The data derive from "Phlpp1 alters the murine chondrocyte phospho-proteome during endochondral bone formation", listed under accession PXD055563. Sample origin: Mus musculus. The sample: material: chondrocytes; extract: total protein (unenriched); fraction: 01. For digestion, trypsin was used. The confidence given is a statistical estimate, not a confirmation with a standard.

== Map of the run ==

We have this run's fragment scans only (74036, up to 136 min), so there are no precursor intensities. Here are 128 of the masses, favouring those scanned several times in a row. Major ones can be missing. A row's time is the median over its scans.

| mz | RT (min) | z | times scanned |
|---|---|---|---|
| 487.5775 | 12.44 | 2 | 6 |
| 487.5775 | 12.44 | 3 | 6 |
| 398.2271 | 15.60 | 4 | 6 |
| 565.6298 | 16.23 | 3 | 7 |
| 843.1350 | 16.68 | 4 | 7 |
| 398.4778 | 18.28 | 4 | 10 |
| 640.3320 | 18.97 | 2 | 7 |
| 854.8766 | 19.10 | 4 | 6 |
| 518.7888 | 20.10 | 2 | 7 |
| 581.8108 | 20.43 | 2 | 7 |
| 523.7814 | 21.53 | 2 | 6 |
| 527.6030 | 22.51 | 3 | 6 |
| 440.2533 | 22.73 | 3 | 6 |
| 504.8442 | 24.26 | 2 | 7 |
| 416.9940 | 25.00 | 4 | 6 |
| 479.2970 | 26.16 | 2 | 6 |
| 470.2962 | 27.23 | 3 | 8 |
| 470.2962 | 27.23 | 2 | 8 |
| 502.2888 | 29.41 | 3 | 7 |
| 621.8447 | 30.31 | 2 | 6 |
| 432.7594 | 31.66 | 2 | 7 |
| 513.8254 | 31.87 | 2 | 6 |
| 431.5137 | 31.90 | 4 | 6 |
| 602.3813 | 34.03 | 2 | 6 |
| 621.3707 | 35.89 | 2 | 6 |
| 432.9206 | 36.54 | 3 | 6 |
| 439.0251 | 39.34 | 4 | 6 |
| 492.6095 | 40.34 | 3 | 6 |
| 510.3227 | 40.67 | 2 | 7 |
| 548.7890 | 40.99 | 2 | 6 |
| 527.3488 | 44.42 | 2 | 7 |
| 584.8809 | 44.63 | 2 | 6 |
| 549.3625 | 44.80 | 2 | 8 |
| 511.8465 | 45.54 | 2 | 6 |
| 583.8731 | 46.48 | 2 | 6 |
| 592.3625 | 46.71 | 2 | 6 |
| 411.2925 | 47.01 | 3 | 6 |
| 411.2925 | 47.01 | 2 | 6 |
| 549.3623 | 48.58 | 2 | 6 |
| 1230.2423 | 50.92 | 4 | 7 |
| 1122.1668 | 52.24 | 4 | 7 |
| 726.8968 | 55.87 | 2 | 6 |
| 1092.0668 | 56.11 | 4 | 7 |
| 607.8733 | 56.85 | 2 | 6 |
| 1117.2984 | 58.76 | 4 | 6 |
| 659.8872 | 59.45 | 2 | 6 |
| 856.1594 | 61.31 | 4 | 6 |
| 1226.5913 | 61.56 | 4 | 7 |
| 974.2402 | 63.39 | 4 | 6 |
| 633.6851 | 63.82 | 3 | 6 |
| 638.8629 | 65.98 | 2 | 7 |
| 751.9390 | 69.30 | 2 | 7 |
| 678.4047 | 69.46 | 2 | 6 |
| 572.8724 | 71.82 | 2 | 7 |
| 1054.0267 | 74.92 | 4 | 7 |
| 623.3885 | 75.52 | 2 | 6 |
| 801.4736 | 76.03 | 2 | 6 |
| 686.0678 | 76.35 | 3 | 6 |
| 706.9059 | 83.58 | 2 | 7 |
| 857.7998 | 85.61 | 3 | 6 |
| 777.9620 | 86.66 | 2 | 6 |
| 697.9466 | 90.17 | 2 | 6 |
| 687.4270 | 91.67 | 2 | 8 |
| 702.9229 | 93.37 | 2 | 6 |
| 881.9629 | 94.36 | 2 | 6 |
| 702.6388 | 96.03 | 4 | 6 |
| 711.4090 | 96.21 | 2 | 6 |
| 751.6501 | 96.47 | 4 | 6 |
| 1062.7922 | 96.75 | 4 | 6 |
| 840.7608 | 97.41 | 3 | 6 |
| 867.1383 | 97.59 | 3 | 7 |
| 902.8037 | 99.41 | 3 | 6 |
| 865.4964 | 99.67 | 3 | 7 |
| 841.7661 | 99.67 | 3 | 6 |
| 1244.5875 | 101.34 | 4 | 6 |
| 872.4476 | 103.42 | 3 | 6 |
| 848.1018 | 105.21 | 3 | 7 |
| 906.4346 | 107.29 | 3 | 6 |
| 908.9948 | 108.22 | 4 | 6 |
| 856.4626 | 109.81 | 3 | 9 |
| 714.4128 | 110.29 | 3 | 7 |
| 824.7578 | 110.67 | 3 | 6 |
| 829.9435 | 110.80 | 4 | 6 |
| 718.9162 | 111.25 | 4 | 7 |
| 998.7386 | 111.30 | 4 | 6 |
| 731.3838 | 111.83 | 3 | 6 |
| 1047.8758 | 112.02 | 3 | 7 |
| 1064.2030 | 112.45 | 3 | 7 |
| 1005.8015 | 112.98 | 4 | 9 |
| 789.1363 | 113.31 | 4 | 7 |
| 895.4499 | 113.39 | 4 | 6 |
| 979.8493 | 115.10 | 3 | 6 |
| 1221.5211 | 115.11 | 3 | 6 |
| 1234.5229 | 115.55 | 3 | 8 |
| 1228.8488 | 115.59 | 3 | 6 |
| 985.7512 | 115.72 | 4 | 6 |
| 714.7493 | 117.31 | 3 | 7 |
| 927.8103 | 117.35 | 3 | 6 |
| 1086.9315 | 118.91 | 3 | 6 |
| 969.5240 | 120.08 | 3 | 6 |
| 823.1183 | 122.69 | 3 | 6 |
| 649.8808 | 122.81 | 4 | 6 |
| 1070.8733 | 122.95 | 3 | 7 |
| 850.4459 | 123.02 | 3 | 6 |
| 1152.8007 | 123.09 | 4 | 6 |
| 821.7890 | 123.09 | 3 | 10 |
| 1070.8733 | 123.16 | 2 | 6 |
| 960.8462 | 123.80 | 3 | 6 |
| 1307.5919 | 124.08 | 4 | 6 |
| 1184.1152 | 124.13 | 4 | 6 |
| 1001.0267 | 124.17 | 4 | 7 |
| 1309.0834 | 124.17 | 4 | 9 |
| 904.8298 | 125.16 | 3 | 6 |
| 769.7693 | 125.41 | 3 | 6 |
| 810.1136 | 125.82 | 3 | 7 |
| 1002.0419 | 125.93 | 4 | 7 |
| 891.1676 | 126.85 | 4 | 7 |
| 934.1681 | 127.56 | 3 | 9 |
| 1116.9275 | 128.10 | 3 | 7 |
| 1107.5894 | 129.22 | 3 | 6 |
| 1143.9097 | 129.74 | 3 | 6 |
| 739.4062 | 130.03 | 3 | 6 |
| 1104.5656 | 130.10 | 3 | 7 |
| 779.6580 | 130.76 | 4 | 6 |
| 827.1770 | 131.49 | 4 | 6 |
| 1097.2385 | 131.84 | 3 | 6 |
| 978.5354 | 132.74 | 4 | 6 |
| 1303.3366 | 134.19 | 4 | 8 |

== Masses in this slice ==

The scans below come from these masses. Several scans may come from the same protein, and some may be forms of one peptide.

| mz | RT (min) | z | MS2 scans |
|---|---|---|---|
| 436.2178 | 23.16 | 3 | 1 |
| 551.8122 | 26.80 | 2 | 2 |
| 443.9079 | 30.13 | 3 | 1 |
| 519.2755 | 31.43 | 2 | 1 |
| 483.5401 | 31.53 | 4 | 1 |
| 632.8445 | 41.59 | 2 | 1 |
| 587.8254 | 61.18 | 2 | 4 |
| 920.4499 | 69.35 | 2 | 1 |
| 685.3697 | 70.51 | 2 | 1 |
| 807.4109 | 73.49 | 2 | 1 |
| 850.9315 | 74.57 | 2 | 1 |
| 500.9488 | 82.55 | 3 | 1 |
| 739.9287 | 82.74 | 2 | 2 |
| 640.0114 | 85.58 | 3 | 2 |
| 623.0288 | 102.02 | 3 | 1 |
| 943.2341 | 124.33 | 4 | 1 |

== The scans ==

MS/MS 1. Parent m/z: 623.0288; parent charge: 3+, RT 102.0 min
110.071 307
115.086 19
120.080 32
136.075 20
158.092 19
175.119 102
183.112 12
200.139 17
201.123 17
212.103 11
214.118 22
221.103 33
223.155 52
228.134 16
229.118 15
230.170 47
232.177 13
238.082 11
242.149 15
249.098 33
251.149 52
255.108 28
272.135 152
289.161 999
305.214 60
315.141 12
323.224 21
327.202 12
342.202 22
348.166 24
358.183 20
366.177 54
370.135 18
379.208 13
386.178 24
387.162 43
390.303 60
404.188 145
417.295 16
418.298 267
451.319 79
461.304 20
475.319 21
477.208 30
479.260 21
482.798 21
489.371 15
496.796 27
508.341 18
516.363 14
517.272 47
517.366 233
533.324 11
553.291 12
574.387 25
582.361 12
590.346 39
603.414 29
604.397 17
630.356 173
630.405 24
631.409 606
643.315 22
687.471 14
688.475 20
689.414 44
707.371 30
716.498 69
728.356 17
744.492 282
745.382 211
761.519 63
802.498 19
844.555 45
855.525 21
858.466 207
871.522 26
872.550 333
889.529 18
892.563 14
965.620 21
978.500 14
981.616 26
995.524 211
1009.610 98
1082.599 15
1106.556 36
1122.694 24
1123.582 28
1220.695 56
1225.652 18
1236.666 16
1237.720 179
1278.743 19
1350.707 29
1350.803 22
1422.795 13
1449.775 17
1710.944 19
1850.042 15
Best hit: (+304.21)-LVNLQHLDLLN(+0.98)NR
Confidence: 99%
Peak assignments: 110.071 = immonium H, 158.092 = y1-NH3, 175.119 = y1, 200.139 = NL-CO internal, 201.123 = LD-CO internal, 214.118 = VN internal, 223.155 = HL-CO internal, 228.134 = NL internal, 229.118 = LD internal, 242.149 = LQ internal, 251.149 = HL internal, 272.135 = y2-NH3, 289.161 = y2, 305.214 = whole tag, 327.202 = VNL internal, 342.202 = LDL internal, 366.177 = HLD internal, 379.208 = LQH internal, 386.178 = y3-H2O, 387.162 = y3-NH3, 390.303 = a1, 404.188 = y3, 418.298 = b1, 479.260 = HLDL internal, 489.371 = a2, 496.796 = b6-NH3²⁺, 517.272 = y4, 517.366 = b2, 553.291 = y9-H2O²⁺, 603.414 = a3, 630.356 = y5, 631.409 = b3, 716.498 = a4, 728.356 = y6-NH3, 744.492 = b4, 745.382 = y6, 844.555 = a5, 855.525 = b5-NH3, 858.466 = y7, 872.550 = b5, 978.500 = y8-NH3, 981.616 = a6, 995.524 = y8, 1009.610 = b6, 1106.556 = y9-NH3, 1122.694 = b7, 1123.582 = y9, 1220.695 = b8-NH3, 1236.666 = y10, 1237.720 = b8, 1350.707 = y11, 1350.803 = b9, 1449.775 = y12

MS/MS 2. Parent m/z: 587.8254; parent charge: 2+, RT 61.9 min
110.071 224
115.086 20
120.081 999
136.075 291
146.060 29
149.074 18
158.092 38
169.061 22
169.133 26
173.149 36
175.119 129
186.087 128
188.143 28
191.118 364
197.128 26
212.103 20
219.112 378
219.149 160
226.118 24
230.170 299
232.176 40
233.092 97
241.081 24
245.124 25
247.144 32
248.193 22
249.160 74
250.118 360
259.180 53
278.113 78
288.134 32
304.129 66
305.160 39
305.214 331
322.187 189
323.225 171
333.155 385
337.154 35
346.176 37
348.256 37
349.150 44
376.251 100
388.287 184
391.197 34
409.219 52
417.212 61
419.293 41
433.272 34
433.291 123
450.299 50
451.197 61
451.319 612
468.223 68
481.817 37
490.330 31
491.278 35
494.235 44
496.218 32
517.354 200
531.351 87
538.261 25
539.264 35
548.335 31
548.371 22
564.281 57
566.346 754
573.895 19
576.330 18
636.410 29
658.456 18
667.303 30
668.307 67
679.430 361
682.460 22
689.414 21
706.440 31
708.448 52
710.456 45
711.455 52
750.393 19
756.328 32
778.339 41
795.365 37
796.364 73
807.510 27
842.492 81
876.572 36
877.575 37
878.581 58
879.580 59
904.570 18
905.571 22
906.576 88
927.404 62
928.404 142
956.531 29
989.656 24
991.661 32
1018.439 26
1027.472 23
Best hit: FANYIDK(+304.21)
Confidence: 95%
Peak assignments: 120.081 = immonium F, 136.075 = immonium Y, 158.092 = AN-CO internal, 186.087 = AN internal, 191.118 = a2, 219.112 = b2, 250.118 = NY-CO internal, 278.113 = NY internal, 305.160 = a3, 305.214 = whole tag, 333.155 = b3, 349.150 = ANY internal, 391.197 = NYI internal, 451.319 = y1, 468.223 = a4, 496.218 = b4, 548.335 = y2-H2O, 566.346 = y2, 679.430 = y3, 842.492 = y4, 956.531 = y5

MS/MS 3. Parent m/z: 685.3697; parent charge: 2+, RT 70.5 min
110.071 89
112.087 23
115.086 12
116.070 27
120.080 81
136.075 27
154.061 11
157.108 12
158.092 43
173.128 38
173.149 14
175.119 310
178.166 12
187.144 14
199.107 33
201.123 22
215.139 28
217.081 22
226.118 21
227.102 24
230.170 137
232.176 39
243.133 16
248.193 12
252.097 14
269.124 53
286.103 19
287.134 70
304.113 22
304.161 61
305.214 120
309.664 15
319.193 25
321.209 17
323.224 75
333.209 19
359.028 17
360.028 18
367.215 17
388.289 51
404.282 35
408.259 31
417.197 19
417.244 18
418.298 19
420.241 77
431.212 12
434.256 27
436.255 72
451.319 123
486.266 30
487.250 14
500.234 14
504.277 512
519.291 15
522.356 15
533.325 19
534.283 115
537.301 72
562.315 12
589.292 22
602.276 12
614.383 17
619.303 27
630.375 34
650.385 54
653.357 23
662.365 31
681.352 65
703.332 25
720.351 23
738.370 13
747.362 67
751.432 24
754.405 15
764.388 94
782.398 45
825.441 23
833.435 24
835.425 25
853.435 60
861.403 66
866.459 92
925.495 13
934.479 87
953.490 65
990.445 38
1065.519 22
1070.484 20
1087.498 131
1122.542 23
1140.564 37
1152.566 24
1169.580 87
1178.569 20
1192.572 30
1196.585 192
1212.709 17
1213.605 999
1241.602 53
Best hit: (+304.21)-MTLTDSIER
Confidence: 99%
Peak assignments: 112.087 = immonium R-NH3, 157.108 = y1-H2O, 158.092 = y1-NH3, 175.119 = y1, 286.103 = TDS-H2O internal, 287.134 = y2-NH3, 304.113 = TDS internal, 304.161 = y2, 305.214 = whole tag, 408.259 = a1, 417.197 = LTDS internal, 417.244 = y3, 431.212 = TLTD internal, 436.255 = b1, 486.266 = y4-H2O, 487.250 = y4-NH3, 504.277 = y4, 519.291 = b2-H2O, 537.301 = b2, 602.276 = y5-NH3, 619.303 = y5, 650.385 = b3, 720.351 = y6, 751.432 = b4, 833.435 = y7, 866.459 = b5, 925.495 = a6, 934.479 = y8, 953.490 = b6
Further peaks fit a co-eluting peptide: (+304.21)-DNFTAIPEGTNGVEER [z=3] - 534.283 = b2, 589.292 = y5, 681.352 = b3, 703.332 = y6, 782.398 = b4, 853.435 = b5, 861.403 = y8, 990.445 = y9, 1087.498 = y10

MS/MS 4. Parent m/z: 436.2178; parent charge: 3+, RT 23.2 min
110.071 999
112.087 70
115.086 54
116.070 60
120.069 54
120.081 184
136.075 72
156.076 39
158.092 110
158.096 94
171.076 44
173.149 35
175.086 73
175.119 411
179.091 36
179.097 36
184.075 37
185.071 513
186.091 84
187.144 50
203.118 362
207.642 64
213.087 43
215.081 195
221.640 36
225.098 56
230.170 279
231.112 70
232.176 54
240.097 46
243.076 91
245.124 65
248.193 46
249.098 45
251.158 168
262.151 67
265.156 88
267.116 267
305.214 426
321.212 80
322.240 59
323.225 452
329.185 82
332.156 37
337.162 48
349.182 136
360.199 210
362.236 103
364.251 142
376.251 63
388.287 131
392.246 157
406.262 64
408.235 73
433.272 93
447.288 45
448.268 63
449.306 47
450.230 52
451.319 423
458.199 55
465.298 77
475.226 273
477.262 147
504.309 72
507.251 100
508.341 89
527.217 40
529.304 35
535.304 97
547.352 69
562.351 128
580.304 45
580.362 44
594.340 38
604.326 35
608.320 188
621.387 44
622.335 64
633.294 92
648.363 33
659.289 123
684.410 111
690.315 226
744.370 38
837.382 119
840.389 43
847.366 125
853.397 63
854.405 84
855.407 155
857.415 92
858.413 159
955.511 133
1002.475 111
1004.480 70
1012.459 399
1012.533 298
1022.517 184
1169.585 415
Best hit: (+304.21)-M(+15.99)FGGSGTSSR
Confidence: 90%
Peak assignments: 112.087 = immonium R-NH3, 120.081 = immonium F, 158.092 = y1-NH3, 175.119 = y1, 245.124 = y2-NH3, 262.151 = y2, 305.214 = whole tag, 332.156 = y3-NH3, 349.182 = y3, 450.230 = y4, 507.251 = y5, 633.294 = y7-H2O, 690.315 = y8-H2O, 837.382 = y9-H2O, 857.415 = b6

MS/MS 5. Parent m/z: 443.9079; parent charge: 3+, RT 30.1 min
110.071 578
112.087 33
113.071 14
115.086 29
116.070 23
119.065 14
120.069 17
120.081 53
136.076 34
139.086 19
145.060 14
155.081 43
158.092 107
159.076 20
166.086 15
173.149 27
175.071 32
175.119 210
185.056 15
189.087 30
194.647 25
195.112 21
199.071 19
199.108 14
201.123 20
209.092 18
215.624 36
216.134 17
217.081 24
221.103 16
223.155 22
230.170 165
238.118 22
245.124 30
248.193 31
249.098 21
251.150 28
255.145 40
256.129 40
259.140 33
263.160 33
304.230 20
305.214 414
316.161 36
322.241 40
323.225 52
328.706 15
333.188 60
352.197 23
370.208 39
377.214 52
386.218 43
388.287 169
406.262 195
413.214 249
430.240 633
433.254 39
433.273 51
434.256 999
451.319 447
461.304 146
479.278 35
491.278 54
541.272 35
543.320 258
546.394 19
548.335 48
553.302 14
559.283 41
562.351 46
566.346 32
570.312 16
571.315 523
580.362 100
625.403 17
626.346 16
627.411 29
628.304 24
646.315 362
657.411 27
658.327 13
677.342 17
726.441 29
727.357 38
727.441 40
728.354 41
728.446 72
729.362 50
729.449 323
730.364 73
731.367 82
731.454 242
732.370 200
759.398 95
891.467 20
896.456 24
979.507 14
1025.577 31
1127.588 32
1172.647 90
Best hit: (+304.21)-EHLSEPGTR
Confidence: 99%
Peak assignments: 110.071 = immonium H, 112.087 = immonium R-NH3, 155.081 = PG internal, 158.092 = y1-NH3, 159.076 = GT internal, 175.119 = y1, 189.087 = SE-CO internal, 199.071 = SE-H2O internal, 201.123 = LS internal, 215.624 = y4²⁺, 217.081 = SE internal, 223.155 = HL-CO internal, 238.118 = PGT-H2O internal, 251.150 = HL internal, 256.129 = PGT internal, 259.140 = y2-NH3, 305.214 = whole tag, 316.161 = y3-NH3, 333.188 = y3, 377.214 = b4-H2O²⁺, 386.218 = b4²⁺, 406.262 = a1, 413.214 = y4-NH3, 430.240 = y4, 434.256 = b1, 541.272 = y5-H2O, 543.320 = a2, 553.302 = b2-H2O, 559.283 = y5, 571.315 = b2, 628.304 = y6-H2O, 646.315 = y6, 759.398 = y7, 896.456 = y8, 979.507 = b6-H2O

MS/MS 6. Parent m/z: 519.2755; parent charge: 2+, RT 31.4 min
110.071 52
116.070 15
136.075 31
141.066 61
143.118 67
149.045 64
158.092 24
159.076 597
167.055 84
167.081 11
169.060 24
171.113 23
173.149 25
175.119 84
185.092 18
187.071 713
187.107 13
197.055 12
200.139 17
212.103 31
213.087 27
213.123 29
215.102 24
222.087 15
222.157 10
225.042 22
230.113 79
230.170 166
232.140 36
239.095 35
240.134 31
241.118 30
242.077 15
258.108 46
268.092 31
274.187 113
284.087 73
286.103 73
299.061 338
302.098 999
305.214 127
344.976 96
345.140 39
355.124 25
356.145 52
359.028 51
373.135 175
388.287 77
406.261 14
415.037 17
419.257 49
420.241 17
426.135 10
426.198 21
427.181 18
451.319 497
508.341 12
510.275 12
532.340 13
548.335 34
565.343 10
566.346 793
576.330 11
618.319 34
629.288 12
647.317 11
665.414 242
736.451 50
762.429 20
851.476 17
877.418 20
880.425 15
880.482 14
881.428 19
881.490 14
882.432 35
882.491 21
Best hit: DADAVDK(+304.21)
Confidence: 95%
Peak assignments: 143.118 = AV-CO internal, 159.076 = a2, 169.060 = b2-H2O, 171.113 = AV internal, 187.071 = b2, 187.107 = VD-CO internal, 215.102 = VD internal, 258.108 = ADA internal, 284.087 = b3-H2O, 302.098 = b3, 305.214 = whole tag, 345.140 = a4, 355.124 = b4-H2O, 373.135 = b4, 451.319 = y1, 548.335 = y2-H2O, 566.346 = y2, 665.414 = y3, 736.451 = y4, 851.476 = y5

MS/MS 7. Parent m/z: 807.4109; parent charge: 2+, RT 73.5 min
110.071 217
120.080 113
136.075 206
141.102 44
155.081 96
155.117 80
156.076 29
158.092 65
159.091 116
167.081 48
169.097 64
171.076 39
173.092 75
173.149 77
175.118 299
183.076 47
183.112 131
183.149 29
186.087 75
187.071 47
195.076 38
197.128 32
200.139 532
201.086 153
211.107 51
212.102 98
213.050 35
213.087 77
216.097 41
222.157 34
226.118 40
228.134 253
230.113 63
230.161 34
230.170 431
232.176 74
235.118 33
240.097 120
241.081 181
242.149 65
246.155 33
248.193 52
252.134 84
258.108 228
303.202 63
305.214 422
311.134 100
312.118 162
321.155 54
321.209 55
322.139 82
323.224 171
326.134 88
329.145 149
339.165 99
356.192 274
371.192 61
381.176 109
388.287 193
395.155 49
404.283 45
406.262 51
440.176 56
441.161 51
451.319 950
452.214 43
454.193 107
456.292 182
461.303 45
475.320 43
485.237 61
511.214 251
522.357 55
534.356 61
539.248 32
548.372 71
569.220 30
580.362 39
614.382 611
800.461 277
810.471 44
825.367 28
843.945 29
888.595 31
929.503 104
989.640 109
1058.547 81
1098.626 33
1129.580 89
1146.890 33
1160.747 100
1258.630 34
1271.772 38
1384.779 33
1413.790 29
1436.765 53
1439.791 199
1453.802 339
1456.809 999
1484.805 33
Best hit: NLQEAEEWYK(+304.21)
Confidence: 99%
Peak assignments: 136.075 = immonium Y, 159.091 = immonium W, 200.139 = a2, 211.107 = b2-NH3, 228.134 = b2, 305.214 = whole tag, 311.134 = QEA-H2O internal, 329.145 = QEA internal, 339.165 = b3-NH3, 356.192 = b3, 371.192 = LQE internal, 451.319 = y1, 485.237 = b4, 539.248 = b5-NH3, 614.382 = y2, 800.461 = y3, 929.503 = y4, 1058.547 = y5, 1129.580 = y6, 1258.630 = y7

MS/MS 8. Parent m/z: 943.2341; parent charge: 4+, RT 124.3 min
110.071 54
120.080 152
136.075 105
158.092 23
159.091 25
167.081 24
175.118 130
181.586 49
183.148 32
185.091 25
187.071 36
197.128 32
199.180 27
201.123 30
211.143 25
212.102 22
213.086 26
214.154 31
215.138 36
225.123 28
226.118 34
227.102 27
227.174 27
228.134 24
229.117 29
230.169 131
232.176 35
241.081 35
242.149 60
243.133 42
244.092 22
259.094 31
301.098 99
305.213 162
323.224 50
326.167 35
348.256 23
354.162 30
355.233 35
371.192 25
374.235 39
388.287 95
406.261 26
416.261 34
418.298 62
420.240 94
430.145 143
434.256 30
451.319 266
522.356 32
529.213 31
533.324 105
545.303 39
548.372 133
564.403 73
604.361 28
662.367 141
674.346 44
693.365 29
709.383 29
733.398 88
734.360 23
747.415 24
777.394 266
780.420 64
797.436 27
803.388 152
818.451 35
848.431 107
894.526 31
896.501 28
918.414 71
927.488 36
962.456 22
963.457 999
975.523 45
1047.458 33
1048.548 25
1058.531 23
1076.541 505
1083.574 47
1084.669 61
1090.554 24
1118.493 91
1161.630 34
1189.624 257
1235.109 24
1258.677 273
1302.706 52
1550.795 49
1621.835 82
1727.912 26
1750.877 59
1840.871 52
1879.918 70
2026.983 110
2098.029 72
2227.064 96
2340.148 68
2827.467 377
Best hit: (+304.21)-DLEDADLLIQLEAFEEAK(+304.21)AEDEEELQR
Confidence: 99%
Peak assignments: 120.080 = immonium F, 158.092 = y1-NH3, 175.118 = y1, 187.071 = DA internal, 199.180 = LL-CO internal, 201.123 = DL-CO internal, 214.154 = IQ-CO internal, 215.138 = LE-CO internal, 225.123 = LE-H2O internal, 227.174 = LL internal, 229.117 = DL internal, 241.081 = EE-H2O internal, 242.149 = IQ internal, 243.133 = LE internal, 259.094 = EE internal, 305.213 = whole tag, 355.233 = LIQ internal, 371.192 = QLE internal, 416.261 = y3, 420.240 = b1, 533.324 = b2, 545.303 = y4, 662.367 = b3, 674.346 = y5, 777.394 = b4, 803.388 = y6, 848.431 = b5, 918.414 = y7, 963.457 = b6, 1047.458 = y8, 1048.548 = a7, 1058.531 = b7-H2O, 1076.541 = b7, 1118.493 = y9, 1161.630 = a8, 1189.624 = b8, 1302.706 = b9, 1550.795 = y10, 1621.835 = y11, 1750.877 = y12, 1879.918 = y13, 2026.983 = y14, 2098.029 = y15, 2227.064 = y16, 2340.148 = y17

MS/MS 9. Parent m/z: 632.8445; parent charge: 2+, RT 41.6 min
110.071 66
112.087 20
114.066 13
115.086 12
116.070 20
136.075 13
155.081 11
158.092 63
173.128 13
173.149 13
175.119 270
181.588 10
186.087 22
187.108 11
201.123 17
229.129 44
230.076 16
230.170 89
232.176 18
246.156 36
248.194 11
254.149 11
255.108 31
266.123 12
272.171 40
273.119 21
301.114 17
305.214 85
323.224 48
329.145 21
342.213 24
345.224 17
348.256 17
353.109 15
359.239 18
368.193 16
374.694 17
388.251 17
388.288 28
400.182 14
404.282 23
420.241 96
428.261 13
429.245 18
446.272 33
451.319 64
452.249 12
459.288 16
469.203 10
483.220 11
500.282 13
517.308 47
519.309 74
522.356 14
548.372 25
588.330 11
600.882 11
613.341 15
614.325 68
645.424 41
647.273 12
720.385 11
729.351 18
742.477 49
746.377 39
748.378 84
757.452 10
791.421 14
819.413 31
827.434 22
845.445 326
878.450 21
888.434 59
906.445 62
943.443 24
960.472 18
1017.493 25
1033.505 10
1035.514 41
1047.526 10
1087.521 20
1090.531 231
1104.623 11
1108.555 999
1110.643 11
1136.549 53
Best hit: (+304.21)-DVDNASLAR
Confidence: 99%
Peak assignments: 112.087 = immonium R-NH3, 158.092 = y1-NH3, 175.119 = y1, 229.129 = y2-NH3, 246.156 = y2, 255.108 = NAS-H2O internal, 273.119 = NAS internal, 301.114 = DNA internal, 305.214 = whole tag, 329.145 = VDN internal, 342.213 = y3-NH3, 359.239 = y3, 400.182 = VDNA internal, 420.241 = b1, 428.261 = y4-H2O, 429.245 = y4-NH3, 446.272 = y4, 500.282 = y5-NH3, 517.308 = y5, 519.309 = b2, 613.341 = y6-H2O, 614.325 = y6-NH3, 720.385 = a4, 729.351 = y7-NH3, 746.377 = y7, 748.378 = b4, 791.421 = a5, 819.413 = b5, 827.434 = y8-H2O, 845.445 = y8, 878.450 = a6, 888.434 = b6-H2O, 906.445 = b6

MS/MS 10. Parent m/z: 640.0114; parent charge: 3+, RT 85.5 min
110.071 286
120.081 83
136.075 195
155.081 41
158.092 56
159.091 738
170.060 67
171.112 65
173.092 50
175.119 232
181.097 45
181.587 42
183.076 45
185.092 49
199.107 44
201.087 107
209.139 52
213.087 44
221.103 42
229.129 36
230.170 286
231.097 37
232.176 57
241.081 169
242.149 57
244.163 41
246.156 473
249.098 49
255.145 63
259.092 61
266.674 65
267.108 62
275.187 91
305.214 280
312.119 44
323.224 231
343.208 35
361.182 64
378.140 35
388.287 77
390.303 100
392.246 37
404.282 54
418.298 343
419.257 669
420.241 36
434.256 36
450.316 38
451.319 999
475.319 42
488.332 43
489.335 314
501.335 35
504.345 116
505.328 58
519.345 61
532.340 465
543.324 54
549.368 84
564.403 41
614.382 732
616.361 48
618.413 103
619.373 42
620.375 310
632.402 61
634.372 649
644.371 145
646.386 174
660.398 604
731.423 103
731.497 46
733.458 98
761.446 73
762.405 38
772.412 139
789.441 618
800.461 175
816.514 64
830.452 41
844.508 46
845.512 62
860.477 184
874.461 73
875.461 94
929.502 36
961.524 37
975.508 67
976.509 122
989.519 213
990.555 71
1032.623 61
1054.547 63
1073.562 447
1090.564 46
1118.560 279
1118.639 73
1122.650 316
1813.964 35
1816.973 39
Relative to scan 7, the neutral mass is about 304.21 Da heavier. The peaks in common include scan 7's y1, y2, y3 and y4. Moved by the same mass: scan 7's b2 to 532.340, b3 to 660.398, b4 to 789.441.
Best hit: (+304.21)-NLQEAEEWYK(+304.21)
Confidence: 99%
Peak assignments: 136.075 = immonium Y, 159.091 = immonium W, 173.092 = EA-CO internal, 183.076 = EA-H2O internal, 201.087 = EA internal, 231.097 = EE-CO internal, 241.081 = EE-H2O internal, 242.149 = LQ internal, 259.092 = EE internal, 305.214 = whole tag, 419.257 = b1, 451.319 = y1, 504.345 = a2, 532.340 = b2, 614.382 = y2, 632.402 = a3, 660.398 = b3, 761.446 = a4, 772.412 = b4-NH3, 789.441 = b4, 800.461 = y3, 860.477 = b5, 929.502 = y4, 961.524 = a6, 989.519 = b6, 1090.564 = a7, 1118.560 = b7
Further peaks fit a co-eluting peptide: (+304.21)-LTDPIPTTETSIAPR [z=3] - 175.119 = y1, 343.208 = y3, 519.345 = b2, 543.324 = y5, 634.372 = b3, 644.371 = y6, 731.423 = b4, 844.508 = b5, 874.461 = y8, 975.508 = y9

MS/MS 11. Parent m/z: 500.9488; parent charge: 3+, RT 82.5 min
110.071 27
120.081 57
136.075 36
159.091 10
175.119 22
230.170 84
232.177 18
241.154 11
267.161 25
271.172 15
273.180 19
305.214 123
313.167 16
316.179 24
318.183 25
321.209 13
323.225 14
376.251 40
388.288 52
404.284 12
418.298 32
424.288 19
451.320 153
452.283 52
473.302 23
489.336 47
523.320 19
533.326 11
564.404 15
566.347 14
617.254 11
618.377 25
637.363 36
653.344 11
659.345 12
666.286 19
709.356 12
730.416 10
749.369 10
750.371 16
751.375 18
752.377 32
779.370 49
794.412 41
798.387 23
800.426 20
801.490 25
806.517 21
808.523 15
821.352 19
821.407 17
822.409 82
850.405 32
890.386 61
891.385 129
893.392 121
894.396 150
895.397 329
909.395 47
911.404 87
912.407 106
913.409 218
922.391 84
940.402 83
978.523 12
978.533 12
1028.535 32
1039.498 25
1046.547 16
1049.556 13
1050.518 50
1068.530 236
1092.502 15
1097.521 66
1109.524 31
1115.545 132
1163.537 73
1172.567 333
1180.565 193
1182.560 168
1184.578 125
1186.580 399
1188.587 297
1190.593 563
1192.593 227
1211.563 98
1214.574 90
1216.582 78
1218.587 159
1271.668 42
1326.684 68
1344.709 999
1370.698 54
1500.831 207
Best hit: (+304.21)-FANYIDK(+304.21), carrying a sodium ion in place of a proton (+21.982 Da) at an undetermined site
Confidence: 40%
Alternative assignments: none of these - 60%
Peak assignments: 120.081 = immonium F, 136.075 = immonium Y, 305.214 = whole tag, 424.288 = a1, 451.320 = y1, 452.283 = b1, 523.320 = b2, 637.363 = b3, 800.426 = b4, 978.523 = y5, 1049.556 = y6, 1050.518 = b6, 1500.831 = parent

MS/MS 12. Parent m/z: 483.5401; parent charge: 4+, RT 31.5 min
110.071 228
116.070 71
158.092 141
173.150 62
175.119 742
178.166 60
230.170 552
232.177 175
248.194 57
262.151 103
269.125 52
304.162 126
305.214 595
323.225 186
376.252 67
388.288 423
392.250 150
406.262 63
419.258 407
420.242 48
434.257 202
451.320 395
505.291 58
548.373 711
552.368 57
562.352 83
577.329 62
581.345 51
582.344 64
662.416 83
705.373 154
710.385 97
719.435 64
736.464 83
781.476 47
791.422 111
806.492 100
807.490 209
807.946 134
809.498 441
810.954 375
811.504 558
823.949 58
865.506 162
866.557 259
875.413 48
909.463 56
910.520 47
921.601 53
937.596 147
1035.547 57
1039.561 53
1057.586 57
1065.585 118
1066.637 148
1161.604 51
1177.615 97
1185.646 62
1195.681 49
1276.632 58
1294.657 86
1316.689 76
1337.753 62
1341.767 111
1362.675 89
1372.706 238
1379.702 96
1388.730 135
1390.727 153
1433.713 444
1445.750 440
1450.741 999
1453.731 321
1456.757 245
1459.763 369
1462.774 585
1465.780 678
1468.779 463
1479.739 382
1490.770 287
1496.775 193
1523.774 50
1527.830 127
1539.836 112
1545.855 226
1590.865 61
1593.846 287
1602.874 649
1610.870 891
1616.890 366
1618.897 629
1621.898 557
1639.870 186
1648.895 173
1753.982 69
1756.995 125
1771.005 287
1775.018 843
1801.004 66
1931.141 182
Best hit: (+304.21)-EK(+304.21)AEEK(+304.21)ER
Confidence: 90%
Peak assignments: 158.092 = y1-NH3, 175.119 = y1, 304.162 = y2, 305.214 = whole tag, 406.262 = a1, 434.257 = b1, 719.435 = y3-NH3, 736.464 = y3, 865.506 = y4, 866.557 = b2, 937.596 = b3, 1065.585 = y6, 1066.637 = b4, 1195.681 = b5, 1931.141 = parent

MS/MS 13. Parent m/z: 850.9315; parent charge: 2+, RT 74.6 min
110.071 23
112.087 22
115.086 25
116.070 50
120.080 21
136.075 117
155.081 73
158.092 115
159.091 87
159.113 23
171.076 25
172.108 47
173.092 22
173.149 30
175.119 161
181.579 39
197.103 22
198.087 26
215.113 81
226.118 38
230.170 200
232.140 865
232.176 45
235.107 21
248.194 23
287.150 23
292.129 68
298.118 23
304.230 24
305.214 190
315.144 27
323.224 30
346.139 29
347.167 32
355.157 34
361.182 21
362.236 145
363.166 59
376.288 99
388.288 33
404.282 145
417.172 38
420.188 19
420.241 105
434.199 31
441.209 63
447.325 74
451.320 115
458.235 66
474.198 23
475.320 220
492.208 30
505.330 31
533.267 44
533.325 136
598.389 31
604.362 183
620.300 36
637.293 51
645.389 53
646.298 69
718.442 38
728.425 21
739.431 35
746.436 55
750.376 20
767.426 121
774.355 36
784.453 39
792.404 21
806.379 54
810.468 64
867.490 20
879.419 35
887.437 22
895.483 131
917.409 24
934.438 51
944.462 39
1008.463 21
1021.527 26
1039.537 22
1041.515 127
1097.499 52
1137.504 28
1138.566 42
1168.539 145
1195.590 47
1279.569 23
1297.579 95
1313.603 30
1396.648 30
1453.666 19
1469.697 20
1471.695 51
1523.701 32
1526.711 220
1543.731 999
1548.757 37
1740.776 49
Best hit: (+304.21)-VEAYQWSVSDGR
Confidence: 99%
Peak assignments: 112.087 = immonium R-NH3, 136.075 = immonium Y, 158.092 = y1-NH3, 159.091 = immonium W, 175.119 = y1, 215.113 = y2-NH3, 232.140 = y2, 305.214 = whole tag, 347.167 = y3, 363.166 = AYQ internal, 376.288 = a1, 404.282 = b1, 417.172 = y4-NH3, 434.199 = y4, 492.208 = EAYQ internal, 505.330 = a2, 533.267 = y5, 533.325 = b2, 604.362 = b3, 620.300 = y6, 739.431 = a4, 767.426 = b4, 806.379 = y7, 867.490 = a5, 895.483 = b5, 917.409 = y8-NH3, 934.438 = y8, 1097.499 = y9, 1168.539 = y10, 1279.569 = y11-H2O, 1297.579 = y11

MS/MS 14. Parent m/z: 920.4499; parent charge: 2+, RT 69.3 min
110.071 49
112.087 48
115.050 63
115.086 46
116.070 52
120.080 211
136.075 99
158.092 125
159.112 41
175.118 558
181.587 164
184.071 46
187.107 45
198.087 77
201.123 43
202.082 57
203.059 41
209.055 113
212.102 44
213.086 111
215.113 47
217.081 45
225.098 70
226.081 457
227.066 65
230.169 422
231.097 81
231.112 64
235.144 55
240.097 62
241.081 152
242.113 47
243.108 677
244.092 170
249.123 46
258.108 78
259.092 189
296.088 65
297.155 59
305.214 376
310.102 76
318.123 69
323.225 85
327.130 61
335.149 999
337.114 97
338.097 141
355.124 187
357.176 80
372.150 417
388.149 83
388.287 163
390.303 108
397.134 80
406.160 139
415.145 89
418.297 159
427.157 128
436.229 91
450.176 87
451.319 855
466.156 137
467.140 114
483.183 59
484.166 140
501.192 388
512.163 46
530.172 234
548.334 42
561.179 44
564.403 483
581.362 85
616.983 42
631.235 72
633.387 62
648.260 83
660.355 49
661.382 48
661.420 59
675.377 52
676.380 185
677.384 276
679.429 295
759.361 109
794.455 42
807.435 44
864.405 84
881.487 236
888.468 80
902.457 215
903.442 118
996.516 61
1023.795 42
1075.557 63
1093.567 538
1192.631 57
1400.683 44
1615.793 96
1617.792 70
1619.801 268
Best hit: NQEEFVPDSDDIK(+304.21)
Confidence: 99%
Peak assignments: 120.080 = immonium F, 215.113 = a2, 225.098 = b2-H2O, 226.081 = b2-NH3, 243.108 = b2, 305.214 = whole tag, 355.124 = b3-NH3, 372.150 = b3, 388.149 = EEF-H2O internal, 406.160 = EEF internal, 415.145 = PDSD internal, 451.319 = y1, 483.183 = b4-H2O, 484.166 = b4-NH3, 501.192 = b4, 530.172 = PDSDD internal, 564.403 = y2, 631.235 = b5-NH3, 648.260 = b5, 661.420 = y3-H2O, 679.429 = y3, 794.455 = y4, 881.487 = y5, 996.516 = y6, 1075.557 = y7-H2O, 1093.567 = y7, 1192.631 = y8

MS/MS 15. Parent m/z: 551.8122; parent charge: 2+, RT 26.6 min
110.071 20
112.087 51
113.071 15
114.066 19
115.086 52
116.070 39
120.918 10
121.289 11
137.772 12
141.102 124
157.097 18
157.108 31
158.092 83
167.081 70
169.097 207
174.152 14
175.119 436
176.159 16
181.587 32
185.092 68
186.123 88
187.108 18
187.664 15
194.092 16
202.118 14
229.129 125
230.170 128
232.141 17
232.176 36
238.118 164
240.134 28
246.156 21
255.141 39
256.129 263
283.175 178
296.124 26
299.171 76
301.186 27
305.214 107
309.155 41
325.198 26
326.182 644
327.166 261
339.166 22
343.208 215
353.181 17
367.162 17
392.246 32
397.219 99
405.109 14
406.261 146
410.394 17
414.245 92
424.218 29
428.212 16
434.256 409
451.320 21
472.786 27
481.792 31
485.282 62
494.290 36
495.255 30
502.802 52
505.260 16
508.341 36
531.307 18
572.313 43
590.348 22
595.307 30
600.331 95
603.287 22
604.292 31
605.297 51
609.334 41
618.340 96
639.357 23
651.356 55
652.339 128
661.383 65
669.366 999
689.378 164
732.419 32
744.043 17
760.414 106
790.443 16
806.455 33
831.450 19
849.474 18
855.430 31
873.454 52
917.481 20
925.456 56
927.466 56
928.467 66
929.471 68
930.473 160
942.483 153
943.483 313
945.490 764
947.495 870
Best hit: (+304.21)-EPSAAPAR
Confidence: 99%
Peak assignments: 112.087 = immonium R-NH3, 141.102 = AP-CO internal, 157.097 = PS-CO internal, 157.108 = y1-H2O, 158.092 = y1-NH3, 167.081 = PS-H2O internal, 169.097 = AP internal, 175.119 = y1, 185.092 = PS internal, 229.129 = y2-NH3, 238.118 = PSA-H2O internal, 240.134 = AAP internal, 246.156 = y2, 256.129 = PSA internal, 305.214 = whole tag, 325.198 = y3-H2O, 326.182 = y3-NH3, 327.166 = PSAA internal, 343.208 = y3, 397.219 = y4-NH3, 406.261 = a1, 414.245 = y4, 424.218 = PSAAP internal, 434.256 = b1, 485.282 = y5, 495.255 = PSAAPA internal, 531.307 = b2, 572.313 = y6, 590.348 = a3, 600.331 = b3-H2O, 618.340 = b3, 651.356 = y7-H2O, 652.339 = y7-NH3, 661.383 = a4, 669.366 = y7, 689.378 = b4, 732.419 = a5, 760.414 = b5

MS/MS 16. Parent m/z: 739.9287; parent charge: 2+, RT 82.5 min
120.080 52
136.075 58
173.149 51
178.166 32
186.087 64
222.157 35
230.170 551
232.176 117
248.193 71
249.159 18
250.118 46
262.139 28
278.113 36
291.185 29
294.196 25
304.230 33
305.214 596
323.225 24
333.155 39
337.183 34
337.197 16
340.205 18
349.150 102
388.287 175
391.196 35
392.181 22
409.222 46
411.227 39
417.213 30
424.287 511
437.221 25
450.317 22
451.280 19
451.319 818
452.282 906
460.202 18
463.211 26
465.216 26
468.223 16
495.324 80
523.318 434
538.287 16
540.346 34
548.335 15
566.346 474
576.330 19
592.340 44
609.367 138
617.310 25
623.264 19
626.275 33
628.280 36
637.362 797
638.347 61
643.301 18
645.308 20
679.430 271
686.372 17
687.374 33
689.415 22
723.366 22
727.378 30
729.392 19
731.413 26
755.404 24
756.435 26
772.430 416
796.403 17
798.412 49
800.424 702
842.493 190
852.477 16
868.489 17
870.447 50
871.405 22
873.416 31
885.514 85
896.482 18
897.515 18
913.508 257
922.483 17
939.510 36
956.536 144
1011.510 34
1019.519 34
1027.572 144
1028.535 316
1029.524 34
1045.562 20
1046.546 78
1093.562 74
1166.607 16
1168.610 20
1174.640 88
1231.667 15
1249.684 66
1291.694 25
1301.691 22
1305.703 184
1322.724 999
Against scan 2, the neutral mass is about 304.21 Da heavier. The peaks in common include that scan's y1, y2, y3, y4 and y5. Moved by the same mass: scan 2's b2 to 523.318, b3 to 637.362, b4 to 800.424.
Best hit: (+304.21)-FANYIDK(+304.21)
Confidence: 99%
Peak assignments: 120.080 = immonium F, 136.075 = immonium Y, 186.087 = AN internal, 250.118 = NY-CO internal, 278.113 = NY internal, 305.214 = whole tag, 349.150 = ANY internal, 391.196 = NYI internal, 392.181 = YID internal, 424.287 = a1, 451.319 = y1, 452.282 = b1, 495.324 = a2, 523.318 = b2, 548.335 = y2-H2O, 566.346 = y2, 609.367 = a3, 637.362 = b3, 679.430 = y3, 731.413 = parent-NH3²⁺, 772.430 = a4, 800.424 = b4, 842.493 = y4, 885.514 = a5, 896.482 = b5-NH3, 913.508 = b5, 939.510 = y5-NH3, 956.536 = y5, 1011.510 = b6-NH3, 1027.572 = y6, 1028.535 = b6

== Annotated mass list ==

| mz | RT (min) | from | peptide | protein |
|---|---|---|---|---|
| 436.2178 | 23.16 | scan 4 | (+304.21)-M(+15.99)FGGSGTSSR | Vim |
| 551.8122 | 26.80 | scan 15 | (+304.21)-EPSAAPAR | Inf2 |
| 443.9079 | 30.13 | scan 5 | (+304.21)-EHLSEPGTR | Plaa |
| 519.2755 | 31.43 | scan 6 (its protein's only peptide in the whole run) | DADAVDK(+304.21) | S100a1 (rests on one peptide) |
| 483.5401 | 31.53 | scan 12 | (+304.21)-EK(+304.21)AEEK(+304.21)ER | Lrrc59 |
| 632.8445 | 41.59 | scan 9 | (+304.21)-DVDNASLAR | Vim |
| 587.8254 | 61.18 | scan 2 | FANYIDK(+304.21) | Vim |
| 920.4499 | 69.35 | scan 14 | NQEEFVPDSDDIK(+304.21) | Inf2 |
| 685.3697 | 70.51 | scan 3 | (+304.21)-MTLTDSIER | Ifrd1 |
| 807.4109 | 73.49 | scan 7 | NLQEAEEWYK(+304.21) | Vim (or a close relative) |
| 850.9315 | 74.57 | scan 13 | (+304.21)-VEAYQWSVSDGR | Plaa |
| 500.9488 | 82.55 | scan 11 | (+304.21)-FANYIDK(+304.21), carrying a sodium ion in place of a proton (+21.982 Da) at an undetermined site (only a guess) | Vim, if the peptide is right |
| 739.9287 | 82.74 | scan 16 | (+304.21)-FANYIDK(+304.21) | Vim |
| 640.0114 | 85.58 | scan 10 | (+304.21)-NLQEAEEWYK(+304.21) | Vim (or a close relative) |
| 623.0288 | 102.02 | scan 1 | (+304.21)-LVNLQHLDLLN(+0.98)NR | Lrrc59 |
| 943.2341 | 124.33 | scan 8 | (+304.21)-DLEDADLLIQLEAFEEAK(+304.21)AEDEEELQR | Inf2 |

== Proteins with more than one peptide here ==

- Scans 1 and 12: 2 peptides of Leucine-rich repeat-containing protein 59 (Lrrc59, Q922Q8). These scans cover residues 84-96 and 191-198 of its 307 residues.
- Scans 2, 4, 7, 9, 10 and 16: 4 peptides of Vimentin (Vim, P20152). These scans cover residues 14-23, 114-120, 209-217 and 283-292 of its 466 residues. 1 of the peptides could also come from a close relative. Scan 11 may belong here too.
- Scans 5 and 13: 2 peptides of Phospholipase A-2-activating protein (Plaa, P27612). These scans cover residues 341-349 and 362-373 of its 794 residues.
- Scans 8, 14 and 15: 3 peptides of Inverted formin-2 (Inf2, Q0GNC1). These scans cover residues 235-261, 650-657 and 1253-1265 of its 1273 residues.